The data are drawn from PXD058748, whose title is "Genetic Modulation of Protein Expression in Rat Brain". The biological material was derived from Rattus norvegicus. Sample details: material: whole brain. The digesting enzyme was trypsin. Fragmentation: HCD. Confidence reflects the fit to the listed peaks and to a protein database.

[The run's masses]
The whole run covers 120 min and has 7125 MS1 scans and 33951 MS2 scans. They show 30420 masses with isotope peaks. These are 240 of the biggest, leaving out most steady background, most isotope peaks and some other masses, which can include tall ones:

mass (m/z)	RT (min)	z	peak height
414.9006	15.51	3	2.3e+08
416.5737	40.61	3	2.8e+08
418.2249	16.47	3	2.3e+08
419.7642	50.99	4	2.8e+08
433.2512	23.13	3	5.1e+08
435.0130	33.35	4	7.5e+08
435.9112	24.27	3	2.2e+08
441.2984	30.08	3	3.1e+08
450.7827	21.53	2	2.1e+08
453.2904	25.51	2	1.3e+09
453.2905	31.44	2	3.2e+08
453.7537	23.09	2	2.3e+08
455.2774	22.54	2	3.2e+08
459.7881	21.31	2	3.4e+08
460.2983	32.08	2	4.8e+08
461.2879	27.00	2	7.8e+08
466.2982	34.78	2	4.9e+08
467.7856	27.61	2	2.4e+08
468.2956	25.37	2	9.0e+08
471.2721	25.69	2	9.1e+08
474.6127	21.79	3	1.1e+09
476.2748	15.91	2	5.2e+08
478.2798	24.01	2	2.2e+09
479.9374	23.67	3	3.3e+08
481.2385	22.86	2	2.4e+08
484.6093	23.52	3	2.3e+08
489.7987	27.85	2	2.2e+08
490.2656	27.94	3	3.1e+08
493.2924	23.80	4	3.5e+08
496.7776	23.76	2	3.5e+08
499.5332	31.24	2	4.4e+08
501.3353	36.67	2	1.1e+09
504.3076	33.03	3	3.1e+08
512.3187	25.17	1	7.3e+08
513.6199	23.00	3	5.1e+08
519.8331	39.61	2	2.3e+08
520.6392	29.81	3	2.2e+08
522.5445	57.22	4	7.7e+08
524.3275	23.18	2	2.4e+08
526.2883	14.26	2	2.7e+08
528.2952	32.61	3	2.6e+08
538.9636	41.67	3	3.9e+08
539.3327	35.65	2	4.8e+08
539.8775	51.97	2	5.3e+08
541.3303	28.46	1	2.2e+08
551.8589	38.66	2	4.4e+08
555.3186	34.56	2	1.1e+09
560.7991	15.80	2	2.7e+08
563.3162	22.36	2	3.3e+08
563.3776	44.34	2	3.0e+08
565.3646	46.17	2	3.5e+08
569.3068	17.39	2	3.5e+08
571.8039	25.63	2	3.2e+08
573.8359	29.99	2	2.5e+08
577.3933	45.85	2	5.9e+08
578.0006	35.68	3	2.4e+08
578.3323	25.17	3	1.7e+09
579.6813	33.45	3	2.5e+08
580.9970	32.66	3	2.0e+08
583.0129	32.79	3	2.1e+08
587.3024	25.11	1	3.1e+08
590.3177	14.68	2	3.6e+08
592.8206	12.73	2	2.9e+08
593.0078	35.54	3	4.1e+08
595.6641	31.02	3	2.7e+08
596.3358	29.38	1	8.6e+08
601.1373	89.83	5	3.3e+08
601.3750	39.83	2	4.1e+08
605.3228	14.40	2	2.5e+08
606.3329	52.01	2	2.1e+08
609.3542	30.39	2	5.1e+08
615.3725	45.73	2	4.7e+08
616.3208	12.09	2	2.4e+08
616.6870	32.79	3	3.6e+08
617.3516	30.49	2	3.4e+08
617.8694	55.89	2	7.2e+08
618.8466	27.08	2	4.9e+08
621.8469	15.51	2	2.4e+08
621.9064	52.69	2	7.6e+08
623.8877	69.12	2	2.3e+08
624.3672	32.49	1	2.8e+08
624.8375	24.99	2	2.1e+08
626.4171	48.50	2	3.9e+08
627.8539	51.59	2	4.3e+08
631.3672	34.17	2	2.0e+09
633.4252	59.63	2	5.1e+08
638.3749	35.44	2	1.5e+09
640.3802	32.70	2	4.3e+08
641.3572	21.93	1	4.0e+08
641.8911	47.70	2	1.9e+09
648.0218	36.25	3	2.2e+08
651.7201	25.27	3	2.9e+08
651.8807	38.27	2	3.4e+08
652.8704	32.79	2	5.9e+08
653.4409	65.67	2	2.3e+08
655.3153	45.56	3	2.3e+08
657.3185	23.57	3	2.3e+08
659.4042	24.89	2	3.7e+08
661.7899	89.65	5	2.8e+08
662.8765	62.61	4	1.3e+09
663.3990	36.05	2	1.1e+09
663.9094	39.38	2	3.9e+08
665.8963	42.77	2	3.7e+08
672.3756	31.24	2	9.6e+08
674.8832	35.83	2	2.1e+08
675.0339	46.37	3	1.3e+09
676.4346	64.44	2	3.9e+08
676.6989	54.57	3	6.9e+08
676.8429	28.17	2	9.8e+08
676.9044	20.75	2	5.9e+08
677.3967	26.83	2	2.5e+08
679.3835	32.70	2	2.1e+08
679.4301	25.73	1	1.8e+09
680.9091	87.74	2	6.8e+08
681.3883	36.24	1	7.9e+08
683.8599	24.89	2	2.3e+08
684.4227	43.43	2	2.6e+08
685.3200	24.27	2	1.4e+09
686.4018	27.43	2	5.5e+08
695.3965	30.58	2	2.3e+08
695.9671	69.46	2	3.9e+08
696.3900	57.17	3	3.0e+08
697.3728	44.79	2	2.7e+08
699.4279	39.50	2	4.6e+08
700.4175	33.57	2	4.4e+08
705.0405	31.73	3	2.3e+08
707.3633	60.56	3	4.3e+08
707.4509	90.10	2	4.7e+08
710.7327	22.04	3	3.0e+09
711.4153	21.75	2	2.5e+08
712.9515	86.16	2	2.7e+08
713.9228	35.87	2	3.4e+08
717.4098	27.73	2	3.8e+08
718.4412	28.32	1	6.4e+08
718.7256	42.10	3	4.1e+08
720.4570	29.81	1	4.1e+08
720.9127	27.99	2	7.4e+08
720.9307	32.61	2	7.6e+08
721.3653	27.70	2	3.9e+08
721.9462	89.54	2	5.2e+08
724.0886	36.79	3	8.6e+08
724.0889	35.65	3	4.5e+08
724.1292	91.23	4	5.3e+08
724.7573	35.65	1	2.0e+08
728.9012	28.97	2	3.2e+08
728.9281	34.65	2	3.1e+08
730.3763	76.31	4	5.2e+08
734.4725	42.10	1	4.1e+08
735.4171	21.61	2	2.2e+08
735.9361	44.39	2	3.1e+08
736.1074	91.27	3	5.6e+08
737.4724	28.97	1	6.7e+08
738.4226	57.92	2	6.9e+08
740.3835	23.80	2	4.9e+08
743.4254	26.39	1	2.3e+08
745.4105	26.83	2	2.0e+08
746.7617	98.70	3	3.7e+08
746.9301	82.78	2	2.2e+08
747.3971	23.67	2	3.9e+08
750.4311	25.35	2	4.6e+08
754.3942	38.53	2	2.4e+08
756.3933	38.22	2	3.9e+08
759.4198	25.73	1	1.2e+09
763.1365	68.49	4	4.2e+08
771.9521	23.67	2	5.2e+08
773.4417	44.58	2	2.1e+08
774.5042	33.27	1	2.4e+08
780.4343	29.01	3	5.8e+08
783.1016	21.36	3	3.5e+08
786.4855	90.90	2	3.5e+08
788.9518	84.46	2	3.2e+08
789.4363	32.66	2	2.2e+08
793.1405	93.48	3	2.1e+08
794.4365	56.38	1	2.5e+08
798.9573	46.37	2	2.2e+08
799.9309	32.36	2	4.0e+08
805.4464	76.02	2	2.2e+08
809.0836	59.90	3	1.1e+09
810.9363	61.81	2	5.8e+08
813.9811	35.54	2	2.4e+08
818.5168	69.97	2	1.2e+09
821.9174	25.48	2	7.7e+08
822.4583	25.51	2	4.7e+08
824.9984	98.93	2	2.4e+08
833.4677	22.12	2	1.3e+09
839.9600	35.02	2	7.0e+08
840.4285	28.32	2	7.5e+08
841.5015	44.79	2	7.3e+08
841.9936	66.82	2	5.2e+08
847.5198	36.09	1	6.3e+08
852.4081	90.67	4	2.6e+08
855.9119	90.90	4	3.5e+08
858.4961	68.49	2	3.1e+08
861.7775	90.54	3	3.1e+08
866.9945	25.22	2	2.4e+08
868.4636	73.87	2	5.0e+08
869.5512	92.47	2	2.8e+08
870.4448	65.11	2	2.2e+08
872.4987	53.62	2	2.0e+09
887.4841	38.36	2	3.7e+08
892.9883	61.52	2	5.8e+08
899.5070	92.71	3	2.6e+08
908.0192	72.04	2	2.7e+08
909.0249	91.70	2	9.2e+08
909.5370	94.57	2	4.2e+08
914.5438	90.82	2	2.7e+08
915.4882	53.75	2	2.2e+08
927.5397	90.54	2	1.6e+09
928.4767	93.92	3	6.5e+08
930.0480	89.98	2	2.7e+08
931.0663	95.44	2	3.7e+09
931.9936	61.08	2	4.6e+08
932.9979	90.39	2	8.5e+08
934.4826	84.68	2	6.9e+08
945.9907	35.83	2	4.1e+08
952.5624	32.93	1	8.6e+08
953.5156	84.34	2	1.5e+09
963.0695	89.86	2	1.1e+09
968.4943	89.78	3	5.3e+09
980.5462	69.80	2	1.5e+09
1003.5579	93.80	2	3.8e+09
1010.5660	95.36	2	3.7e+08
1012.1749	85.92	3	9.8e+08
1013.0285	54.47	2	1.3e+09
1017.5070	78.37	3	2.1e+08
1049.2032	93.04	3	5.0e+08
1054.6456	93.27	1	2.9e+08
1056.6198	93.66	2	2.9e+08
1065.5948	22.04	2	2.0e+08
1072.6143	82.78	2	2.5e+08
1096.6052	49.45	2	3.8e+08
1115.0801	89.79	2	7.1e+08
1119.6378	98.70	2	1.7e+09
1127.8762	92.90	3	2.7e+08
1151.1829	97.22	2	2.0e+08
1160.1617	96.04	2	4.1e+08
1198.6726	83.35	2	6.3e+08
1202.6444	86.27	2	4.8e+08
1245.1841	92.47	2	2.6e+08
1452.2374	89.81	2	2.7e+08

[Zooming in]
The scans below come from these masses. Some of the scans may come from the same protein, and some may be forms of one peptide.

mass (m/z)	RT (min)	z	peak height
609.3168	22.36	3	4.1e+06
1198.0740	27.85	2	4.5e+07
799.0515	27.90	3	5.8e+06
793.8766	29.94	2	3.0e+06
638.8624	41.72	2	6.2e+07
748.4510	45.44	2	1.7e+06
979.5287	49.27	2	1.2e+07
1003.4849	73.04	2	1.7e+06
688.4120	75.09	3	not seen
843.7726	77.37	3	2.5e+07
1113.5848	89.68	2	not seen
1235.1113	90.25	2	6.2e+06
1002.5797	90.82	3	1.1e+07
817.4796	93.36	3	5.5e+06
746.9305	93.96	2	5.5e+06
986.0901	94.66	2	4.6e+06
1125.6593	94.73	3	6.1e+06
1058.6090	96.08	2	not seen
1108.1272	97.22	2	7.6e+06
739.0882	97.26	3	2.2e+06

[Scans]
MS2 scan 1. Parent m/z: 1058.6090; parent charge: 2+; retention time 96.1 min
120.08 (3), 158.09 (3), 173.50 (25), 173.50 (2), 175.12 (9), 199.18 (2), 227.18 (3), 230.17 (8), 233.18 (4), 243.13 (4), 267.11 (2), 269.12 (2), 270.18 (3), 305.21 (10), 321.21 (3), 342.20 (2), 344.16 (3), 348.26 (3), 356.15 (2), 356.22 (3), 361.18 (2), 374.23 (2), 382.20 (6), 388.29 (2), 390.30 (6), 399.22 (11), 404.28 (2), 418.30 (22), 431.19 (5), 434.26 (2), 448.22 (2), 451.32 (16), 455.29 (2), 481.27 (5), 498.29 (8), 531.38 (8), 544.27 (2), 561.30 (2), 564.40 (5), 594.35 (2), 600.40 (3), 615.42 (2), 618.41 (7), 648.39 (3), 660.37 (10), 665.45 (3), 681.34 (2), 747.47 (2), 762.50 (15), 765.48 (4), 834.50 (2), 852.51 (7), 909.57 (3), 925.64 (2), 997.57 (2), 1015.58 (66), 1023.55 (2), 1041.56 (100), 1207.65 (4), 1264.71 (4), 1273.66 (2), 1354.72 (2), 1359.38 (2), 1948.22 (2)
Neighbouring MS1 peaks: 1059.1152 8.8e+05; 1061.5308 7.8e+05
Labelled peaks: F immonium (120.08), intact tag (305.21), int. PEE (356.15), a1 (390.30), b1 (418.30), y1 (451.32), b2 (531.38), y2 (564.40), b3-18 (600.40), b3 (618.41), y3 (665.45), b4-18 (747.47), y4 (762.50), b4 (765.48), b5-18 (834.50), b5 (852.51), y5 (909.57), b8 (1207.65), y8 (1264.71), b9 (1354.72)
Likeliest peptide: [TMTpro]-LLSFSPEEFPTLK[TMTpro] [high, 99%]
Protein: Proline-rich coiled-coil 2B (Prrc2b, D3ZZ51)

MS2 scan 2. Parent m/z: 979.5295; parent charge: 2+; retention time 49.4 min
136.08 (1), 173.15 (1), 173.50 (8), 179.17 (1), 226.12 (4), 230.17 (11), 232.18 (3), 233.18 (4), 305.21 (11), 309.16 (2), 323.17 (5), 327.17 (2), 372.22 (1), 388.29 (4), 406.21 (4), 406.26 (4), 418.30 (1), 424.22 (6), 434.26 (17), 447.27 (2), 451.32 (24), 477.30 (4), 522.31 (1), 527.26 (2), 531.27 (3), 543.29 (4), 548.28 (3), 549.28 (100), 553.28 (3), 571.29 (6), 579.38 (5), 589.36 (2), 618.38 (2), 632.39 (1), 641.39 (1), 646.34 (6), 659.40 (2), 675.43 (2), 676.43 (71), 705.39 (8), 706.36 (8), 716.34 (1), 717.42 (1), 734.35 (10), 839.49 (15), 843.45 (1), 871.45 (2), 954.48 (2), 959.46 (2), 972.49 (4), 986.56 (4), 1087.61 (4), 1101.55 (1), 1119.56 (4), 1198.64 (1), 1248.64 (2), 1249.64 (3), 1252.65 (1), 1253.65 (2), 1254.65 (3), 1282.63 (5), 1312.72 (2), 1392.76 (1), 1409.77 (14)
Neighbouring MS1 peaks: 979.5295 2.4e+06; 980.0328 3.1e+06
Labelled peaks: Y immonium (136.08), int. PQ (226.12), intact tag (305.21), int. PQT-18 (309.16), int. PPQ (323.17), int. PQT (327.17), a1 (406.26), int. PPQT (424.22), b1 (434.26), y1 (451.32), b2-18 (531.27), b2 (549.28), int. PPQTF (571.29), y2 (579.38), b3 (646.34), y3-17 (659.40), y3 (676.43), y9(2+) (705.39), int. PPQTFY (734.35), y4 (839.49), a5 (843.45), b5 (871.45), b6-18 (954.48), b6 (972.49), y5 (986.56), y6 (1087.61), b7-18 (1101.55), b7 (1119.56), y7-17 (1198.64), b8 (1282.63), y8 (1312.72), y9 (1409.77)
Likeliest peptide: [TMTpro]-EDPPQTFYPQK[TMTpro] [high, 99%]
Protein: Tight junction protein ZO-1 (Tjp1, A0A0G2K2P5)

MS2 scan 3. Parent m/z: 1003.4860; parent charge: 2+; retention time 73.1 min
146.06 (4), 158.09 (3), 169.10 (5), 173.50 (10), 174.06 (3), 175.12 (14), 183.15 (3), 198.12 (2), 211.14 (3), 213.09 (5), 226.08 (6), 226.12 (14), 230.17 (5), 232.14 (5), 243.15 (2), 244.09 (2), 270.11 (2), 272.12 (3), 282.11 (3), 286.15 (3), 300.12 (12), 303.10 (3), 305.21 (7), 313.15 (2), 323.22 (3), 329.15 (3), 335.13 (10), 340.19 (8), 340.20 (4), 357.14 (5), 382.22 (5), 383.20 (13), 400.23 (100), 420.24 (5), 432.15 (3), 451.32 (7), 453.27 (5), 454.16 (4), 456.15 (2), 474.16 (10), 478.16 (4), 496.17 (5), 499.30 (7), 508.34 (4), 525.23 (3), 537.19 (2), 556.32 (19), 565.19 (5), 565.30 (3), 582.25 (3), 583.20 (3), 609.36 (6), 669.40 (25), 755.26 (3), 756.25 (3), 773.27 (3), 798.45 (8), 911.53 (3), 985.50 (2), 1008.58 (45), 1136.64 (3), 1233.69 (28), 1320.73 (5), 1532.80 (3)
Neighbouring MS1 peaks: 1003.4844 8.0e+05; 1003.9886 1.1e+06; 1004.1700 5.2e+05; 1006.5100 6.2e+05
Labelled peaks: a1 (146.06), y1-17 (158.09), int. PA (169.10), b1 (174.06), y1 (175.12), int. PL-28 (183.15), int. PQ-28 (198.12), int. PL (211.14), int. PD (213.09), int. EN-18 (226.08), int. PQ (226.12), y2 (232.14), int. EN (244.09), int. GPD (270.11), int. PDS-18 (282.11), y3-17 (286.15), int. PDS (300.12), b2 (303.10), int. SPQ (313.15), int. PLE (340.19), int. GPDS (357.14), y4-18 (382.22), y4-17 (383.20), y4 (400.23), int. PLEL (453.27), b4-18 (456.15), b4 (474.16), y5 (499.30), int. PDSPQ (525.23), y6 (556.32), int. PQPLE (565.30), int. PLELGV (609.36), y7 (669.40), b7-18 (755.26), b7-17 (756.25), b7 (773.27), y8 (798.45), y9 (911.53), y10 (1008.58), y11 (1136.64), y12 (1233.69), y13 (1320.73), y15 (1532.80)
Likeliest peptide: [Acetyl]-MENGPDSPQPLELGVPAGR [high, 99%]
Protein: Ubiquitin carboxyl-terminal hydrolase (Mindy2, A0ABK0M6W4)

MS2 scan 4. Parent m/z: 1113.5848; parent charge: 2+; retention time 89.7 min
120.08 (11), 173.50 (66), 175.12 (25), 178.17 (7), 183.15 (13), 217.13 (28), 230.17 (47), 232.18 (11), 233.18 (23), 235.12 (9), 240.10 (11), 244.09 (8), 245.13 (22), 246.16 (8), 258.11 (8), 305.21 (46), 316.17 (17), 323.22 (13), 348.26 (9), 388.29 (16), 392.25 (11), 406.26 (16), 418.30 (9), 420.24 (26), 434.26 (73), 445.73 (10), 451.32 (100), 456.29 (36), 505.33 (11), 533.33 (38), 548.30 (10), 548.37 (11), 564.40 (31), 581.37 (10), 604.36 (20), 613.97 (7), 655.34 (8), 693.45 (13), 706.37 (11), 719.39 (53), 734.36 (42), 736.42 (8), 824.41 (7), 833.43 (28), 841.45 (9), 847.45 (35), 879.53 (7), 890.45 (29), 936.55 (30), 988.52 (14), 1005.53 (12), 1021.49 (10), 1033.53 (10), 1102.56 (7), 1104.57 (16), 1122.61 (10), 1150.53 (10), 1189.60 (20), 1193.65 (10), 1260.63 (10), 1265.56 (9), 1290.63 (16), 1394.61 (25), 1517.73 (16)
Labelled peaks: int. ADG (244.09), int. AAD (258.11), intact tag (305.21), a1 (406.26), b1 (434.26), y1 (451.32), a2 (505.33), b2 (533.33), y2 (564.40), b3 (604.36), y3 (693.45), b4 (719.39), b5 (847.45), y4 (879.53), y5 (936.55), a6 (1005.53), b6 (1033.53), b7 (1104.57), y7 (1122.61), y8 (1193.65), b9 (1290.63)
Likeliest peptide: [TMTpro]-EVADQWAADGWELK[TMTpro] [high, 99%]
Protein: Calmegin (Clgn, D3ZFS2)

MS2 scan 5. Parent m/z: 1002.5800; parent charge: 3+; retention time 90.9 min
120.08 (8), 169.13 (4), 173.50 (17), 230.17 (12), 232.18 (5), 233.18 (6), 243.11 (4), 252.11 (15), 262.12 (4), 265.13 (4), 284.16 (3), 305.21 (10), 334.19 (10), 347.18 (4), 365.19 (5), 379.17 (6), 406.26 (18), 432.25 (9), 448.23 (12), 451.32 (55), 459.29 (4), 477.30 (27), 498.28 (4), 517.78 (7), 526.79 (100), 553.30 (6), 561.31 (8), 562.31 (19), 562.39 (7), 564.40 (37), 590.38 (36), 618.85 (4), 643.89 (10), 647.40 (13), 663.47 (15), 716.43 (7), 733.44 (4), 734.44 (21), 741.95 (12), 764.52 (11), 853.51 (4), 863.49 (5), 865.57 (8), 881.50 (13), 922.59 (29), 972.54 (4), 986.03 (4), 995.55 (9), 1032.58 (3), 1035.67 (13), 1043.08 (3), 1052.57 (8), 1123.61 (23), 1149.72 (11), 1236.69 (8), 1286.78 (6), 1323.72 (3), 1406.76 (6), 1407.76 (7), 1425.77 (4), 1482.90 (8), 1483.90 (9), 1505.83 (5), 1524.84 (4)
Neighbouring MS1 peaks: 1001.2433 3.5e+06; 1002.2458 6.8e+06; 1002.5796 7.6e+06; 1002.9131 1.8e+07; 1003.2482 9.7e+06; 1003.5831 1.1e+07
Labelled peaks: F immonium (120.08), int. NGA (243.11), int. HN (252.11), int. FN (262.12), intact tag (305.21), int. PVH (334.19), int. HNL (365.19), b1 (406.26), int. PVHN (448.23), y1 (451.32), b2-18 (459.29), b2 (477.30), int. PVHNL (561.31), a3 (562.39), y2 (564.40), b3 (590.38), y9(2+) (643.89), b4 (647.40), y3 (663.47), b5-18 (716.43), y11-17(2+) (733.44), b5 (734.44), y11(2+) (741.95), y4 (764.52), a6 (853.51), b6-18 (863.49), y5 (865.57), b6 (881.50), y6 (922.59), b17(2+) (986.03), b7 (995.55), y7 (1035.67), b8 (1052.57), b9 (1123.61), y8 (1149.72), b10 (1236.69), y9 (1286.78), b11 (1323.72), b12-18 (1406.76), b12-18 iso1 (1407.76), y11 (1482.90), y11 iso1 (1483.90), b13-18 (1505.83)
Likeliest peptide: [TMTpro]-TAIGSFNGALSTVPVHNLGTTVIK[TMTpro] [high, 99%]
Protein: Acetyl-CoA acetyltransferase, cytosolic (Acat2, Q5XI22)

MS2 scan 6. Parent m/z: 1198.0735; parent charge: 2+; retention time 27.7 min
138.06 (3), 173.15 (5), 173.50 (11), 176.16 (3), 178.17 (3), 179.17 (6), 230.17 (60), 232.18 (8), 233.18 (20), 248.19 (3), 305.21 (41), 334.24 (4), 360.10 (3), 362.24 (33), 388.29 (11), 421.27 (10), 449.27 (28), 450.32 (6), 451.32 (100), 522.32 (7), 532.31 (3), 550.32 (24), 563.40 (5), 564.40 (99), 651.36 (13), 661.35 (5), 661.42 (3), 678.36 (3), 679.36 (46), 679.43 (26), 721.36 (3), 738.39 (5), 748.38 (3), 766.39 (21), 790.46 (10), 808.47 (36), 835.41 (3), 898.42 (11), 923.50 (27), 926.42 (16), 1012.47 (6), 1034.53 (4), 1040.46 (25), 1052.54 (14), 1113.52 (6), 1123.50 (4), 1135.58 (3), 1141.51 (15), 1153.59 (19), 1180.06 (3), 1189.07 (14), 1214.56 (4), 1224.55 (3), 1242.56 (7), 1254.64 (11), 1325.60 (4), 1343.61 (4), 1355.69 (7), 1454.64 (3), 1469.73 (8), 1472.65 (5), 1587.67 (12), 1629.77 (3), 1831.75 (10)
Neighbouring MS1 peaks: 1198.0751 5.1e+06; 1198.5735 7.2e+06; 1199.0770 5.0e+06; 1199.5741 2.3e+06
Labelled peaks: intact tag (305.21), a1 (334.24), int. DED (360.10), b1 (362.24), a2 (421.27), b2 (449.27), y1 (451.32), a3 (522.32), b3-18 (532.31), b3 (550.32), y2 (564.40), a4 (651.36), b4-18 (661.35), y3-18 (661.42), b4 (679.36), y3 (679.43), a5 (738.39), b5-18 (748.38), b5 (766.39), y4-18 (790.46), y4 (808.47), a6 (898.42), y5 (923.50), b6 (926.42), a7 (1012.47), y6-18 (1034.53), b7 (1040.46), y6 (1052.54), a8 (1113.52), b8-18 (1123.50), y7-18 (1135.58), b8 (1141.51), y7 (1153.59), precursor-18(2+) (1189.07), a9 (1214.56), b9-18 (1224.55), b9 (1242.56), y8 (1254.64), b10-18 (1325.60), b10 (1343.61), y9 (1355.69), b11-18 (1454.64), y10 (1469.73), b11 (1472.65), b12 (1587.67), y11 (1629.77), b14 (1831.75)
Likeliest peptide: [TMTpro]-GSTESC[Carbamidomethyl]NTTTEDEDLK[TMTpro] [high, 99%]
Protein: calcium/calmodulin-dependent protein kinase (Camk2g, F1M3F8)

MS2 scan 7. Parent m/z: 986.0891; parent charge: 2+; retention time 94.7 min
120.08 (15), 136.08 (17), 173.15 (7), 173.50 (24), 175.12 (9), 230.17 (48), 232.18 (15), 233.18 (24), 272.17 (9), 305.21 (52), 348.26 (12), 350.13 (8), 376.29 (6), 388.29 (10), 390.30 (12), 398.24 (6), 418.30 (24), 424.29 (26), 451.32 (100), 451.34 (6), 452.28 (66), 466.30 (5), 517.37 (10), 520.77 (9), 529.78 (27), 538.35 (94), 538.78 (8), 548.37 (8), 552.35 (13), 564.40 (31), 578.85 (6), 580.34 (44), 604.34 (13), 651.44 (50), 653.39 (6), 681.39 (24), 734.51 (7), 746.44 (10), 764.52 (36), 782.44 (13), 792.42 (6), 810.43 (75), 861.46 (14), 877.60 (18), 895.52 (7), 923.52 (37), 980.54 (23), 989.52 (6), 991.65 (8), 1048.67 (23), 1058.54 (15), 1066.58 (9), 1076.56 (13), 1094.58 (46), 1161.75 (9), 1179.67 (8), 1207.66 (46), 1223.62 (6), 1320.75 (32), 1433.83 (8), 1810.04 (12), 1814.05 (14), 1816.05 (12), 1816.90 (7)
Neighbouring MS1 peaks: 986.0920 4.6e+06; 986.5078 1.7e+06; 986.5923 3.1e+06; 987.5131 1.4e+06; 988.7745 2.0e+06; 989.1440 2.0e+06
Labelled peaks: F immonium (120.08), intact tag (305.21), int. LGNL (398.24), a1 (424.29), y1 (451.32), b1 (452.28), y2 (538.35), a2 (552.35), b2 (580.34), y3 (651.44), a3 (653.39), b3 (681.39), y4 (764.52), a4 (782.44), b4-18 (792.42), b4 (810.43), y5 (877.60), a5 (895.52), b5 (923.52), b6 (980.54), y6 (991.65), y7 (1048.67), a7 (1066.58), b7 (1094.58), y8 (1161.75), a8 (1179.67), b8 (1207.66), b9 (1320.75), b10 (1433.83)
Likeliest peptide: [TMTpro]-FQTELGNLLISK[TMTpro] [high, 99%]
Protein: Guanylate-binding protein 2 (Gbp2, Q63663)

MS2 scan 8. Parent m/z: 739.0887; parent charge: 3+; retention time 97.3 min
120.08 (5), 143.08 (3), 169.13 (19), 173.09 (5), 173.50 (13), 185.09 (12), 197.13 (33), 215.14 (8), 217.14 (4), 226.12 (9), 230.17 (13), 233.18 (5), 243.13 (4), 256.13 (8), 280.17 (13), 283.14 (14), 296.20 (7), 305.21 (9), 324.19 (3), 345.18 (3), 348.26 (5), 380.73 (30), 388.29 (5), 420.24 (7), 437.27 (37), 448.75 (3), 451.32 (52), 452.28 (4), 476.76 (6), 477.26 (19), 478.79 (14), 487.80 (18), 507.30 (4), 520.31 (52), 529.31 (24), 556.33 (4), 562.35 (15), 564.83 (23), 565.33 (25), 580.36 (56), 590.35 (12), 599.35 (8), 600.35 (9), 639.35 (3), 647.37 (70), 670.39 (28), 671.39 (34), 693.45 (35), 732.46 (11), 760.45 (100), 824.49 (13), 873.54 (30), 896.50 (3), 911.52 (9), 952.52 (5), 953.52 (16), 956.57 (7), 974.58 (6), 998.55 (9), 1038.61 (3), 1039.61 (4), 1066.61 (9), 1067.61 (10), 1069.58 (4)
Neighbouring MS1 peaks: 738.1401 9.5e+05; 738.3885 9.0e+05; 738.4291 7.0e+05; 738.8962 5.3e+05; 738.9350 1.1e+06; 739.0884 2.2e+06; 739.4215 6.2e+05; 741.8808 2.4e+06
Labelled peaks: int. AA (143.08), int. TA (173.09), int. LT-18 (197.13), int. LT (215.14), int. LE (243.13), intact tag (305.21), int. TTAA (345.18), b1 (420.24), y1 (451.32), b2 (477.26), a3 (562.35), y2 (580.36), b3 (590.35), b4 (647.37), y3 (693.45), a5 (732.46), b5 (760.45), y4 (824.49), b6 (873.54), y5 (911.52), b7-18 (956.57), b7 (974.58), y6 (998.55), y7 (1069.58)
Likeliest peptide: [TMTpro]-DGLGILTTAASSMLEK[TMTpro] [high, 99%]
Protein: Glutamate receptor ionotropic, NMDA 2A (Grin2a, Q00959)

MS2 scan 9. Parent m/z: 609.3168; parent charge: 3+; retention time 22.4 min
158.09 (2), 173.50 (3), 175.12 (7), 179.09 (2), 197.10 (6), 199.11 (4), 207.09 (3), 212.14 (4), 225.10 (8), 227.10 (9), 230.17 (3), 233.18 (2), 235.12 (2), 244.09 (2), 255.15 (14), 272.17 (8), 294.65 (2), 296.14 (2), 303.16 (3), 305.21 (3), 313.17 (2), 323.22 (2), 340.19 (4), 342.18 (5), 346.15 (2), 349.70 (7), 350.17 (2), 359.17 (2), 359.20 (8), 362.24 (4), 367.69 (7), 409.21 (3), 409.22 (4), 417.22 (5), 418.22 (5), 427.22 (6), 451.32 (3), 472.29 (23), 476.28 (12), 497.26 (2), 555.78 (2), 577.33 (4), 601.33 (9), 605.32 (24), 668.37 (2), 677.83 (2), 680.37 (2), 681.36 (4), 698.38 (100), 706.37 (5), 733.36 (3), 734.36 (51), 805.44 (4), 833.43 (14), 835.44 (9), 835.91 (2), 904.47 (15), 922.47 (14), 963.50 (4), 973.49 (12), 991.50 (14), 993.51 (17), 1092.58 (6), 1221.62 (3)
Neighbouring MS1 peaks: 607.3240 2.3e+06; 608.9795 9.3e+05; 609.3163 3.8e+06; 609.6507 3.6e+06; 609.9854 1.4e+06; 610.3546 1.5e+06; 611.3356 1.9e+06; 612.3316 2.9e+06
Labelled peaks: y1-17 (158.09), y1 (175.12), int. SH-28 (197.10), int. PE-28 (199.11), int. SH-18 (207.09), int. SH (225.10), int. PE (227.10), int. HP (235.12), int. NE (244.09), y2-17 (255.15), y2 (272.17), int. ASH (296.14), intact tag (305.21), int. PEL (340.19), y3-17 (342.18), y6(2+) (349.70), y3 (359.20), b1 (362.24), y7-18(2+) (409.22), y7(2+) (418.22), int. PELS (427.22), y4 (472.29), b2 (476.28), y9(2+) (497.26), b8-18(2+) (555.78), a3 (577.33), y5 (601.33), b3 (605.32), b10(2+) (677.83), y6-18 (680.37), y6-17 (681.36), y6 (698.38), a4 (706.37), b4 (734.36), a5 (805.44), b5 (833.43), y7 (835.44), b6 (904.47), y8 (922.47), a7 (963.50), b7-18 (973.49), b7 (991.50), y9 (993.51), y10 (1092.58), y11 (1221.62)
Likeliest peptide: [TMTpro]-GNEEVASHPELSPR [high, 99%]
Protein: LAS1-like, ribosome biogenesis factor (Las1l, A0A096MJM8)

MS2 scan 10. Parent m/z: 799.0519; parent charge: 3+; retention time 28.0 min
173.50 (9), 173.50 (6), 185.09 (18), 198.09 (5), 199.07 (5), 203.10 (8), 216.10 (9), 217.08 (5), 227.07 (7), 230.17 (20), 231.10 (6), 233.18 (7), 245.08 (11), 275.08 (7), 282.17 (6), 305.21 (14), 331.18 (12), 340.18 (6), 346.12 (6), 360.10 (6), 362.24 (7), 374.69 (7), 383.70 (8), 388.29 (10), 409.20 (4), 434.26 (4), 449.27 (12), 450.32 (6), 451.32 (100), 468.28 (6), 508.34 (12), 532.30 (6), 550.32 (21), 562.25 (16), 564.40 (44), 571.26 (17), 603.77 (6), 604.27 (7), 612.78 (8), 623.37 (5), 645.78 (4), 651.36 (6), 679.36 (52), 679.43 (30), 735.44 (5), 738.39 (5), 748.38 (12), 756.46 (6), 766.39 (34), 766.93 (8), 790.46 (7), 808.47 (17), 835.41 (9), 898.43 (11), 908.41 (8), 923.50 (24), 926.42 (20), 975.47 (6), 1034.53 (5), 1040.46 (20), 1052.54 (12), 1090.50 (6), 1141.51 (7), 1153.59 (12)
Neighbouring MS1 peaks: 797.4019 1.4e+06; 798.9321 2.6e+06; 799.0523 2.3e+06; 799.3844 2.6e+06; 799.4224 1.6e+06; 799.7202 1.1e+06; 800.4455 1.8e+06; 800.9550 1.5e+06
Same neutral mass as scan 6, at another charge and at about the same time. Recurring here: that scan's b8, y1, y2, y3, y4, y5, y6 and y7.
Labelled peaks: int. TT-18 (185.09), int. NT-18 (198.09), int. ES-18 (199.07), int. TT (203.10), int. NT (216.10), int. ES (217.08), int. ED-18 (227.07), int. TE (231.10), int. ED (245.08), int. C[Carbamidomethyl]N (275.08), intact tag (305.21), int. TED (346.12), int. DED (360.10), b1 (362.24), b2 (449.27), y1 (451.32), b3-18 (532.30), b3 (550.32), y2 (564.40), a4 (651.36), b4 (679.36), y3 (679.43), a5 (738.39), b5-18 (748.38), b5 (766.39), y4-18 (790.46), y4 (808.47), a6 (898.43), b6-18 (908.41), y5 (923.50), b6 (926.42), y6-18 (1034.53), b7 (1040.46), y6 (1052.54), b8 (1141.51), y7 (1153.59)
Likeliest peptide: [TMTpro]-GSTESC[Carbamidomethyl]NTTTEDEDLK[TMTpro] [high, 99%]
Protein: calcium/calmodulin-dependent protein kinase (Camk2g, F1M3F8)

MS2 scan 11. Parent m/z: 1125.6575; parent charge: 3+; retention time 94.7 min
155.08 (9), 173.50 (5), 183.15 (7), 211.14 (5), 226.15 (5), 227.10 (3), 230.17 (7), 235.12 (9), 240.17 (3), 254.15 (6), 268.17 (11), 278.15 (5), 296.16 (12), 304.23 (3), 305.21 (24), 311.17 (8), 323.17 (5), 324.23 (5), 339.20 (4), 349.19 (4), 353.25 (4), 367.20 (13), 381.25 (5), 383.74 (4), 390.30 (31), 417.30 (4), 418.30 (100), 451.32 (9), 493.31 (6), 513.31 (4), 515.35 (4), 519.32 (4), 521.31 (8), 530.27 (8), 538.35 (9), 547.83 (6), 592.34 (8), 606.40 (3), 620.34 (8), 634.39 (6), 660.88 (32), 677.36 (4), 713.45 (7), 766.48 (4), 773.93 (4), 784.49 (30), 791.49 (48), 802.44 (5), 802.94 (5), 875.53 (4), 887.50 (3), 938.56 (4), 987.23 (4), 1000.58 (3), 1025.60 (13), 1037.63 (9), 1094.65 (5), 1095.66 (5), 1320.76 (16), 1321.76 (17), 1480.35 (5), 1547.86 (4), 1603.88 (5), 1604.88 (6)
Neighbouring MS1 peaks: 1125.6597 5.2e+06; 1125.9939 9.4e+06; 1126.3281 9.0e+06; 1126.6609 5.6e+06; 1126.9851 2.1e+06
Labelled peaks: int. PG (155.08), int. PL-28 (183.15), int. PL (211.14), int. PE (227.10), int. PH (235.12), int. PGV (254.15), int. GPL (268.17), int. PPT-18 (278.15), int. PPT (296.16), intact tag (305.21), int. PGVG (311.17), int. PLL (324.23), int. PPTA (367.20), int. GPLL (381.25), a1 (390.30), b1 (418.30), y1 (451.32), y7(2+) (513.31), b2 (515.35), int. PGVGPL (521.31), int. PPTPH (530.27), y2 (538.35), y10(2+) (660.88), b4 (713.45), b5-18 (766.48), y12(2+) (773.93), b5 (784.49), y5 (791.49), y13(2+) (802.44), y13(2+) iso1 (802.94), b7 (938.56), y7 (1025.60), b8 (1037.63), b9 (1094.65), b9 iso1 (1095.66), y10 (1320.76), y10 iso1 (1321.76), y13 (1603.88), y13 iso1 (1604.88)
Likeliest peptide: [TMTpro]-LPPTAPGVGPLLLQLGPEPPTPHPGVSK[TMTpro] [high, 99%]
Protein: SH3 and multiple ankyrin repeat domains protein 1 (Shank1, Q9WV48)

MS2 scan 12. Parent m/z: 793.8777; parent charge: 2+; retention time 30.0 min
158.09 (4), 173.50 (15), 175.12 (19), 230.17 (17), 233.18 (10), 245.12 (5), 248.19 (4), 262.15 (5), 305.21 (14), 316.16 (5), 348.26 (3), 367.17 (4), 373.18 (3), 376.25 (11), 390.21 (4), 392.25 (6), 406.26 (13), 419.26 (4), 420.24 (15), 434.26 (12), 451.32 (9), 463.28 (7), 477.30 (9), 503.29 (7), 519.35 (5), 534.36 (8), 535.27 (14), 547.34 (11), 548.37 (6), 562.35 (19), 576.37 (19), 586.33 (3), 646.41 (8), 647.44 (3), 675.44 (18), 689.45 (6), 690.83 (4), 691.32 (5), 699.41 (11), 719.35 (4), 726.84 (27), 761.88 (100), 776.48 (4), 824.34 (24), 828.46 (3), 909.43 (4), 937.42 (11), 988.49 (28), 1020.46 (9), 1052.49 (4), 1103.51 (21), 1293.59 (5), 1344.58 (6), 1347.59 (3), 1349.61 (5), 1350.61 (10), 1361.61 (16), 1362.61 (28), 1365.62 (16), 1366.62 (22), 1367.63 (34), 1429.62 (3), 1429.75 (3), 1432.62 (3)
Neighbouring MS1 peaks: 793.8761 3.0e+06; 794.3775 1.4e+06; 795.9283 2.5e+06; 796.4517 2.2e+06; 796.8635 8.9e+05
Labelled peaks: y1-17 (158.09), y1 (175.12), y2-17 (245.12), y2 (262.15), intact tag (305.21), y3-17 (373.18), y3 (390.21), a1 (392.25), b1 (420.24), y4 (503.29), b2 (535.27), y5-64 (586.33), y6-64 (699.41), precursor-64(2+) (761.88), b4 (824.34), y7-64 (828.46), a5 (909.43), b5 (937.42), y8-64 (988.49), b6-64 (1020.46), y8 (1052.49), y9-64 (1103.51)
Likeliest peptide: [TMTpro]-DDC[Carbamidomethyl]ELM[Oxidation]LQSR [high, 99%]
Protein: Centrosomal protein 170B (Cep170b, D4A1G8)

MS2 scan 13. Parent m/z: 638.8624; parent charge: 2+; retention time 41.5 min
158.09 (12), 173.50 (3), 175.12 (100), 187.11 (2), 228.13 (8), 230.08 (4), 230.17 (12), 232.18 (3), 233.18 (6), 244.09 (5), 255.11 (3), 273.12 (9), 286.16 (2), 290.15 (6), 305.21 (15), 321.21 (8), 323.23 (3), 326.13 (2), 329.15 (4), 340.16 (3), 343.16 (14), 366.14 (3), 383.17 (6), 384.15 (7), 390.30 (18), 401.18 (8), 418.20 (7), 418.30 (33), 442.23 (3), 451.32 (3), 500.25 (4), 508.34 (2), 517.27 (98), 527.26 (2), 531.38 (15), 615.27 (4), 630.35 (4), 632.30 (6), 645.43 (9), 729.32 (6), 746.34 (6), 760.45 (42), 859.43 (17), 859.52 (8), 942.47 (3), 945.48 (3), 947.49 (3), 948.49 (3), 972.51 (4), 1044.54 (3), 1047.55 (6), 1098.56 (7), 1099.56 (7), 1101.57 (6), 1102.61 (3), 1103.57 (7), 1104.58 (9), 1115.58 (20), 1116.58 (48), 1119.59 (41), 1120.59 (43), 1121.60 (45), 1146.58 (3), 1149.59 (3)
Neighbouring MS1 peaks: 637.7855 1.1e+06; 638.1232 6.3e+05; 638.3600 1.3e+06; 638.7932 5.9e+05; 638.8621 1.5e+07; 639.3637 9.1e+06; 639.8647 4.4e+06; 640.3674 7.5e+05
Labelled peaks: y1-17 (158.09), y1 (175.12), int. LN (228.13), int. ND (230.08), int. QD (244.09), y2-17 (273.12), y2 (290.15), intact tag (305.21), int. NDV (329.15), int. LND (343.16), a1 (390.30), y3-17 (401.18), y3 (418.20), b1 (418.30), int. LNDV (442.23), y4-17 (500.25), y4 (517.27), b2 (531.38), y5-17 (615.27), precursor-17(2+) (630.35), y5 (632.30), b3 (645.43), y6-17 (729.32), y6 (746.34), b4 (760.45), y7 (859.43), b5 (859.52), b7 (1102.61)
Likeliest peptide: [TMTpro]-ILNDVQDR [high, 99%]
Protein: Spliceosome RNA helicase Ddx39b (Ddx39b, Q63413) (or a close relative)

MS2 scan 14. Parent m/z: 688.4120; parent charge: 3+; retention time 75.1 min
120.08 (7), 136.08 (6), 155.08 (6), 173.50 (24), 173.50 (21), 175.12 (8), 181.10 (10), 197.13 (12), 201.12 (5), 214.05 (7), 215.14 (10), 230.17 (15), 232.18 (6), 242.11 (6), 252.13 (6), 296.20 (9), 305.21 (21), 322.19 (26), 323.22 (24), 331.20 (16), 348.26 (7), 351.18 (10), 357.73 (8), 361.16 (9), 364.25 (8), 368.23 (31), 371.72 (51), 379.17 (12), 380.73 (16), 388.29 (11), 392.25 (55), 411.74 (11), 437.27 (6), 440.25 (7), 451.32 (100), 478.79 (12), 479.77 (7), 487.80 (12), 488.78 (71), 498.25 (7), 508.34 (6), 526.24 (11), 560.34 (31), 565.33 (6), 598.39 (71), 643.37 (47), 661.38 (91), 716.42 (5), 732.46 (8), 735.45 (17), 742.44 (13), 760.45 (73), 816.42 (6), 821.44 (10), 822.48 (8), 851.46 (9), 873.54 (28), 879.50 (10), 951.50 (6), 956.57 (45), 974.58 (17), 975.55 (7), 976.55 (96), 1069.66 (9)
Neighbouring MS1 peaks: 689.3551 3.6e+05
Labelled peaks: F immonium (120.08), int. PG (155.08), int. LT-18 (197.13), int. TV (201.12), int. LT (215.14), int. PGS (242.11), intact tag (305.21), a1 (364.25), y3(2+) (368.23), int. PGSH (379.17), b1 (392.25), y4(2+) (411.74), y5(2+) (440.25), y1 (451.32), y6-18(2+) (479.77), y6(2+) (488.78), int. PGSHF (526.24), b3 (560.34), y2 (598.39), b4-18 (643.37), b4 (661.38), a5 (732.46), y3 (735.45), b5-18 (742.44), b5 (760.45), y4 (822.48), b6 (873.54), y5 (879.50), b7-18 (956.57), b7 (974.58), y6 (976.55), b8-18 (1069.66)
Likeliest peptide: [TMTpro]-SPATVLTIPGSHFK[TMTpro] [high, 99%]
Protein: Interleukin-6 receptor subunit beta (Il6st, P40190)

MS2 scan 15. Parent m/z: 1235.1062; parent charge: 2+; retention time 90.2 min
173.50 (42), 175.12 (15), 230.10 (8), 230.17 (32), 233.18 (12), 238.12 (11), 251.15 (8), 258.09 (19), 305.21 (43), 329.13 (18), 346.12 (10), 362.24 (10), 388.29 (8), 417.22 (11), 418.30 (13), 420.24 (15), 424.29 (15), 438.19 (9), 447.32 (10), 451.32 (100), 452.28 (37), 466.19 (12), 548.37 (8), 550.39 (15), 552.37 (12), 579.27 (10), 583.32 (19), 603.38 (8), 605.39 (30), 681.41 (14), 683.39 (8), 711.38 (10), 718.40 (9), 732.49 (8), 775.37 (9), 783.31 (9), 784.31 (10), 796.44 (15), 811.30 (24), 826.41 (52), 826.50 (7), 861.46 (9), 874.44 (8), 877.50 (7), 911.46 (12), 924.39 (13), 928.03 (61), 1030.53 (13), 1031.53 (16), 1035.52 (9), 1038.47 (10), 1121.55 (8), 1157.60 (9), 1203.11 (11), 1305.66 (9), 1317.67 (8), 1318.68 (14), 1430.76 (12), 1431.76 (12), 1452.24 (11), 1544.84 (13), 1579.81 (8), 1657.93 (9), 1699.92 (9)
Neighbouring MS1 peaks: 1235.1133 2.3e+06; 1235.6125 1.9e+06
Labelled peaks: intact tag (305.21), int. DET (346.12), a1 (424.29), y1 (451.32), b1 (452.28), y2 (552.37), b2 (583.32), y3 (681.41), a3 (683.39), b3 (711.38), y4 (796.44), b4 (826.41), y5 (911.46), y7 (1157.60), precursor-64(2+) (1203.11), y11-64 (1579.81)
Likeliest peptide: [TMTpro]-FMQDPM[Oxidation]EIFVDDETK[TMTpro] [high, 99%]
Protein: Spliceosome RNA helicase Ddx39b (Ddx39b, Q63413)

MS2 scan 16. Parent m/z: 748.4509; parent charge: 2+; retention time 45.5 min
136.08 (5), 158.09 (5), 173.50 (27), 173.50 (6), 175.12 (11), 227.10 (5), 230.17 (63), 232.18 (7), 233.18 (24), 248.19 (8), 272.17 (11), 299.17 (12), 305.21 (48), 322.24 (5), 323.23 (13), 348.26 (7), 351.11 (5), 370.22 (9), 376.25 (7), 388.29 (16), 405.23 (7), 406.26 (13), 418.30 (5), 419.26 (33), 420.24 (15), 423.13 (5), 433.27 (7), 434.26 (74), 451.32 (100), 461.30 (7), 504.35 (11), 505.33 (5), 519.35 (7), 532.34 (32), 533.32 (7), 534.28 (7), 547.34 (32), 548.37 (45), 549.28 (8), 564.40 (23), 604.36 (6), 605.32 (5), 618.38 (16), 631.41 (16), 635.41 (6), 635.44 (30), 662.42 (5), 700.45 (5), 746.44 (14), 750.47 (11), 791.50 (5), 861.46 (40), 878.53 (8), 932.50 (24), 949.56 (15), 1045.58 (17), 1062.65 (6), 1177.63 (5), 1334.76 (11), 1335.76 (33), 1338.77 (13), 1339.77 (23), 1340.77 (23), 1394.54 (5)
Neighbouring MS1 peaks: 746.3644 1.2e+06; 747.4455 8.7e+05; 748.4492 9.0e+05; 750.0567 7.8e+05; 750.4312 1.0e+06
Labelled peaks: intact tag (305.21), a1 (406.26), b1 (434.26), y1 (451.32), a2 (519.35), b2 (547.34), y2 (564.40), b3 (618.38), y3 (635.44), b4 (746.44), y4 (750.47), b5 (861.46), y5 (878.53), b6 (932.50), y6 (949.56), b7 (1045.58), y7 (1062.65)
Likeliest peptide: [TMTpro]-EIAQDALK[TMTpro] [high, 99%]
Protein: Transcription initiation factor TFIID subunit 6 (Taf6, Q63801)

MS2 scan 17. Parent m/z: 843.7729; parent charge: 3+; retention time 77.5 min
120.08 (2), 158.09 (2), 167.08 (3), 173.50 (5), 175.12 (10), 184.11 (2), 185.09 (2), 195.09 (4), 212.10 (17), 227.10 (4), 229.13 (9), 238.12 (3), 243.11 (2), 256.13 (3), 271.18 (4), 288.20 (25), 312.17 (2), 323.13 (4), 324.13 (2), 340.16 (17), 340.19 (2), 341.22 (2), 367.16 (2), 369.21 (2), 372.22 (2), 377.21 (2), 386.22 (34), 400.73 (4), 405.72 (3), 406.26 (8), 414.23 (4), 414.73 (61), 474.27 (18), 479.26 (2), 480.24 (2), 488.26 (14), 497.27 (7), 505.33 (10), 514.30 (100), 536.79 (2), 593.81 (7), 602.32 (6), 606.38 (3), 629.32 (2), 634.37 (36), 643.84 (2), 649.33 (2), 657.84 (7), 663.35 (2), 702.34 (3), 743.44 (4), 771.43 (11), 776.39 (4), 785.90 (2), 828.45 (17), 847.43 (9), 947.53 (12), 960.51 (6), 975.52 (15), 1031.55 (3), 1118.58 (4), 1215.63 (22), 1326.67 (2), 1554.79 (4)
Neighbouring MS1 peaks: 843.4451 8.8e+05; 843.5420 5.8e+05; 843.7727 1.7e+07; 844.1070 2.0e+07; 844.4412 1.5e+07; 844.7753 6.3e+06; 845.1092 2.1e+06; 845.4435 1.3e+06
Labelled peaks: F immonium (120.08), y1-17 (158.09), int. PS-18 (167.08), y1 (175.12), int. PN-28 (184.11), int. PS (185.09), int. HG (195.09), int. PN (212.10), int. PE (227.10), int. PSA-18 (238.12), int. NQ (243.11), int. PSA (256.13), y2-17 (271.18), y2 (288.20), int. EHG (324.13), int. PNQ (340.16), int. PEL (340.19), int. PSAL (369.21), b4-18(2+) (377.21), b4(2+) (386.22), b5-18(2+) (405.72), b1 (406.26), b5(2+) (414.73), b6-18(2+) (479.26), b6(2+) (488.26), y4-17 (497.27), b2 (505.33), y4 (514.30), b7(2+) (536.79), b8(2+) (593.81), a3 (606.38), y5 (629.32), b3 (634.37), b9-17(2+) (649.33), b9(2+) (657.84), y12-18(2+) (663.35), a4 (743.44), b4 (771.43), y6 (776.39), b5 (828.45), y7 (847.43), a6 (947.53), y8 (960.51), b6 (975.52), y9 (1031.55), y10 (1118.58), y11 (1215.63), y12-17 (1326.67), y14 (1554.79)
Likeliest peptide: [TMTpro]-TVEHGFPNQPSALAFDPELR [high, 99%]
Protein: Lethal(2) giant larvae protein homolog 1 (Llgl1, Q8K4K5)

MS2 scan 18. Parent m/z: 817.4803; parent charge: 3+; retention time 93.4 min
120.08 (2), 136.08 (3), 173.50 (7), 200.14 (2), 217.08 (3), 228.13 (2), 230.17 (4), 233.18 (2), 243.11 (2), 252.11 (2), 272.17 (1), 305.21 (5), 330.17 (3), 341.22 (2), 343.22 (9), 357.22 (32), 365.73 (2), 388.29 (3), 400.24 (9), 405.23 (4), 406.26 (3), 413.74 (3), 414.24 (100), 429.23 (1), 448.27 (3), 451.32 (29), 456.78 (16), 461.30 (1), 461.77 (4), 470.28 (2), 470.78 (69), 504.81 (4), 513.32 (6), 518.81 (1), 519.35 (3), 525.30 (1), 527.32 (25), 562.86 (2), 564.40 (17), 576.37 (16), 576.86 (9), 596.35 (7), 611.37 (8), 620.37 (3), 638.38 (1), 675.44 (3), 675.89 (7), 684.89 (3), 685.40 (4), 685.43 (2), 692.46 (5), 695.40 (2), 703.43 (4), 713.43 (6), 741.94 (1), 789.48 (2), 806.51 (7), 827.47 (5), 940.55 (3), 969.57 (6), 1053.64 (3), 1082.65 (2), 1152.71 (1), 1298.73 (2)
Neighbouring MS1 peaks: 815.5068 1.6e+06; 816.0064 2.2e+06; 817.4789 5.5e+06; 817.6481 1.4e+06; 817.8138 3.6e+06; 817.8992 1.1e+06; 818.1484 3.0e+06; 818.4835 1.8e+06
Labelled peaks: Y immonium (136.08), int. NL-28 (200.14), int. SE (217.08), int. NL (228.13), int. NQ (243.11), int. HN (252.11), intact tag (305.21), int. SEL (330.17), int. NLL (341.22), b4(2+) (357.22), b5-18(2+) (405.23), b1 (406.26), b5(2+) (414.24), int. LVSE (429.23), y1 (451.32), b6-18(2+) (461.77), b6(2+) (470.78), b7-17(2+) (518.81), b2 (519.35), b7(2+) (527.32), y2 (564.40), b3 (576.37), b8(2+) (576.86), b9-18(2+) (611.37), b9(2+) (620.37), y3-17 (675.44), b10-18(2+) (675.89), b10(2+) (684.89), b10(2+) iso1 (685.40), a4 (685.43), y3 (692.46), b4 (713.43), y4-17 (789.48), y4 (806.51), b5 (827.47), b6 (940.55), y5 (969.57), b7 (1053.64), y6 (1082.65), b8 (1152.71), y8 (1298.73)
Likeliest peptide: [TMTpro]-TLGHNLLVSELYNQLK[TMTpro] [high, 99%]
Protein: Cullin-4A (Cul4a, B2RYJ3)

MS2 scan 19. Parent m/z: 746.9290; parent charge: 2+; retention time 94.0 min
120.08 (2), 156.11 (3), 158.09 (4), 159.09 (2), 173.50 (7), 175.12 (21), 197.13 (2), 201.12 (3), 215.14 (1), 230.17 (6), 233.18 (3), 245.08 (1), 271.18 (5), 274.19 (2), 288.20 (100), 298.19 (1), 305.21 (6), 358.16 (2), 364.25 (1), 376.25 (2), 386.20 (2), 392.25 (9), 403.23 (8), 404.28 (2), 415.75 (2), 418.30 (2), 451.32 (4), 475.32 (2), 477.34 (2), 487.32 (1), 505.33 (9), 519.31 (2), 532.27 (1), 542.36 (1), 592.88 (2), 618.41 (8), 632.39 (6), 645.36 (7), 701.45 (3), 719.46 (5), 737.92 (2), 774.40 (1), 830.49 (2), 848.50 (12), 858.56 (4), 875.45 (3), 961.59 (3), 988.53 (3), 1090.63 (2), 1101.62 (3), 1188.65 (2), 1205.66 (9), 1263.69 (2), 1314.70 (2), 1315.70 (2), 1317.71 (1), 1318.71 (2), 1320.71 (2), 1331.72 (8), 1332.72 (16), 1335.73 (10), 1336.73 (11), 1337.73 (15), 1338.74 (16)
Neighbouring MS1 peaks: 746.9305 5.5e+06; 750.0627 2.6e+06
Labelled peaks: y1-17 (158.09), y1 (175.12), int. LT-18 (197.13), int. LT (215.14), int. ED (245.08), y2-17 (271.18), y2 (288.20), intact tag (305.21), int. IED (358.16), a1 (364.25), y3-17 (386.20), b1 (392.25), y3 (403.23), a2 (477.34), b2-18 (487.32), b2 (505.33), y4 (532.27), b3 (618.41), y5 (645.36), b4-18 (701.45), b4 (719.46), precursor-18(2+) (737.92), y6 (774.40), b5-18 (830.49), b5 (848.50), y7 (875.45), b6 (961.59), y8 (988.53), b7 (1090.63), y9 (1101.62), b8 (1205.66)
Likeliest peptide: [TMTpro]-SLLTEIEDLR [high, 99%]
Protein: A-kinase anchoring protein 9 (Akap9, A0A0G2K548)

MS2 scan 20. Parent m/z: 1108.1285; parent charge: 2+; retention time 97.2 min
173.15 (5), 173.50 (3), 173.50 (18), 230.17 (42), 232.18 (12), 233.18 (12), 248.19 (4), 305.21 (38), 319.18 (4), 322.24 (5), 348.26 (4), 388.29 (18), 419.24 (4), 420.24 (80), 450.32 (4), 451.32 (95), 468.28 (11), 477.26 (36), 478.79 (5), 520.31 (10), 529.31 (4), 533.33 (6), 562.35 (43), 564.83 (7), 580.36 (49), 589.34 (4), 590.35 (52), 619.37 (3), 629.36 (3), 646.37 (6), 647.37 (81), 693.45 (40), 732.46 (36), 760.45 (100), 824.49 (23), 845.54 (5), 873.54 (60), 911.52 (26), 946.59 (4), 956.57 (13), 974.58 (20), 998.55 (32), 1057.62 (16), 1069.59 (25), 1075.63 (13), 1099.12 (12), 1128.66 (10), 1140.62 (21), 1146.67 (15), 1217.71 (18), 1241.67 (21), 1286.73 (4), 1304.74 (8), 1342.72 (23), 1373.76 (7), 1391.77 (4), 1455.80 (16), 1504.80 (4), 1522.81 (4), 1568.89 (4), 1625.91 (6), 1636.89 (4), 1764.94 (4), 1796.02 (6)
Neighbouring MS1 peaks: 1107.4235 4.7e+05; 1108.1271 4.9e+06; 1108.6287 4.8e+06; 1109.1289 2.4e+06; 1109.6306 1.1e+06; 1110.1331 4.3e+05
Same neutral mass as scan 8, at another charge and at about the same time. The peaks in common include scan 8's b7, y1, y2, y3, y4, y5, y6 and y7.
Labelled peaks: intact tag (305.21), b1 (420.24), y1 (451.32), b2 (477.26), a3 (562.35), y2 (580.36), b3 (590.35), a4 (619.37), b4-18 (629.36), b4 (647.37), y3 (693.45), a5 (732.46), b5 (760.45), y4 (824.49), a6 (845.54), b6 (873.54), y5 (911.52), a7 (946.59), b7-18 (956.57), b7 (974.58), y6 (998.55), b8-18 (1057.62), y7 (1069.59), b8 (1075.63), precursor-18(2+) (1099.12), b9-18 (1128.66), y8 (1140.62), b9 (1146.67), b10 (1217.71), y9 (1241.67), b11-18 (1286.73), b11 (1304.74), y10 (1342.72), b12-18 (1373.76), b12 (1391.77), y11 (1455.80), b13-18 (1504.80), b13 (1522.81), y12 (1568.89), y13 (1625.91), b15 (1764.94), y15 (1796.02)
Likeliest peptide: [TMTpro]-DGLGILTTAASSMLEK[TMTpro] [high, 99%]
Protein: Glutamate receptor ionotropic, NMDA 2A (Grin2a, Q00959)

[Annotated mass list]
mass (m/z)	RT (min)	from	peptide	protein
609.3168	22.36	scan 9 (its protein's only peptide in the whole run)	[TMTpro]-GNEEVASHPELSPR	Las1l (rests on one peptide)
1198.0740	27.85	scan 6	[TMTpro]-GSTESC[Carbamidomethyl]NTTTEDEDLK[TMTpro]	Camk2g
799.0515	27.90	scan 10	[TMTpro]-GSTESC[Carbamidomethyl]NTTTEDEDLK[TMTpro]	Camk2g
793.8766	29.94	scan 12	[TMTpro]-DDC[Carbamidomethyl]ELM[Oxidation]LQSR	Cep170b
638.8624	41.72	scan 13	[TMTpro]-ILNDVQDR	Ddx39b (or a close relative)
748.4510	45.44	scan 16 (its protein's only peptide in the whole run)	[TMTpro]-EIAQDALK[TMTpro]	Taf6 (rests on one peptide)
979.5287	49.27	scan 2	[TMTpro]-EDPPQTFYPQK[TMTpro]	Tjp1
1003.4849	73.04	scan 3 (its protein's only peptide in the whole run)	[Acetyl]-MENGPDSPQPLELGVPAGR	Mindy2 (rests on one peptide)
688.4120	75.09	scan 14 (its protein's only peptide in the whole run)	[TMTpro]-SPATVLTIPGSHFK[TMTpro]	Il6st (rests on one peptide)
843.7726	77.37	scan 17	[TMTpro]-TVEHGFPNQPSALAFDPELR	Llgl1
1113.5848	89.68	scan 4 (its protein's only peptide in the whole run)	[TMTpro]-EVADQWAADGWELK[TMTpro]	Clgn (rests on one peptide)
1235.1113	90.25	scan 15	[TMTpro]-FMQDPM[Oxidation]EIFVDDETK[TMTpro]	Ddx39b
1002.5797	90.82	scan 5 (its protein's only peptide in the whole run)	[TMTpro]-TAIGSFNGALSTVPVHNLGTTVIK[TMTpro]	Acat2 (rests on one peptide)
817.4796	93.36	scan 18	[TMTpro]-TLGHNLLVSELYNQLK[TMTpro]	Cul4a
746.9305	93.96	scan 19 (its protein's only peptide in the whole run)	[TMTpro]-SLLTEIEDLR	Akap9 (rests on one peptide)
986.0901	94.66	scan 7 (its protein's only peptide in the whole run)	[TMTpro]-FQTELGNLLISK[TMTpro]	Gbp2 (rests on one peptide)
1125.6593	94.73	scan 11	[TMTpro]-LPPTAPGVGPLLLQLGPEPPTPHPGVSK[TMTpro]	Shank1
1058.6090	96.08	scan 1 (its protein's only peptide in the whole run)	[TMTpro]-LLSFSPEEFPTLK[TMTpro]	Prrc2b (rests on one peptide)
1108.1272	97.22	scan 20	[TMTpro]-DGLGILTTAASSMLEK[TMTpro]	Grin2a
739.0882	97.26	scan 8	[TMTpro]-DGLGILTTAASSMLEK[TMTpro]	Grin2a

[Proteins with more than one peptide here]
- Scans 13 and 15: 2 peptides of Spliceosome RNA helicase Ddx39b (Ddx39b, Q63413). These scans cover residues 242-256 and 399-406 of its 428 residues. 1 of the peptides could also come from a close relative.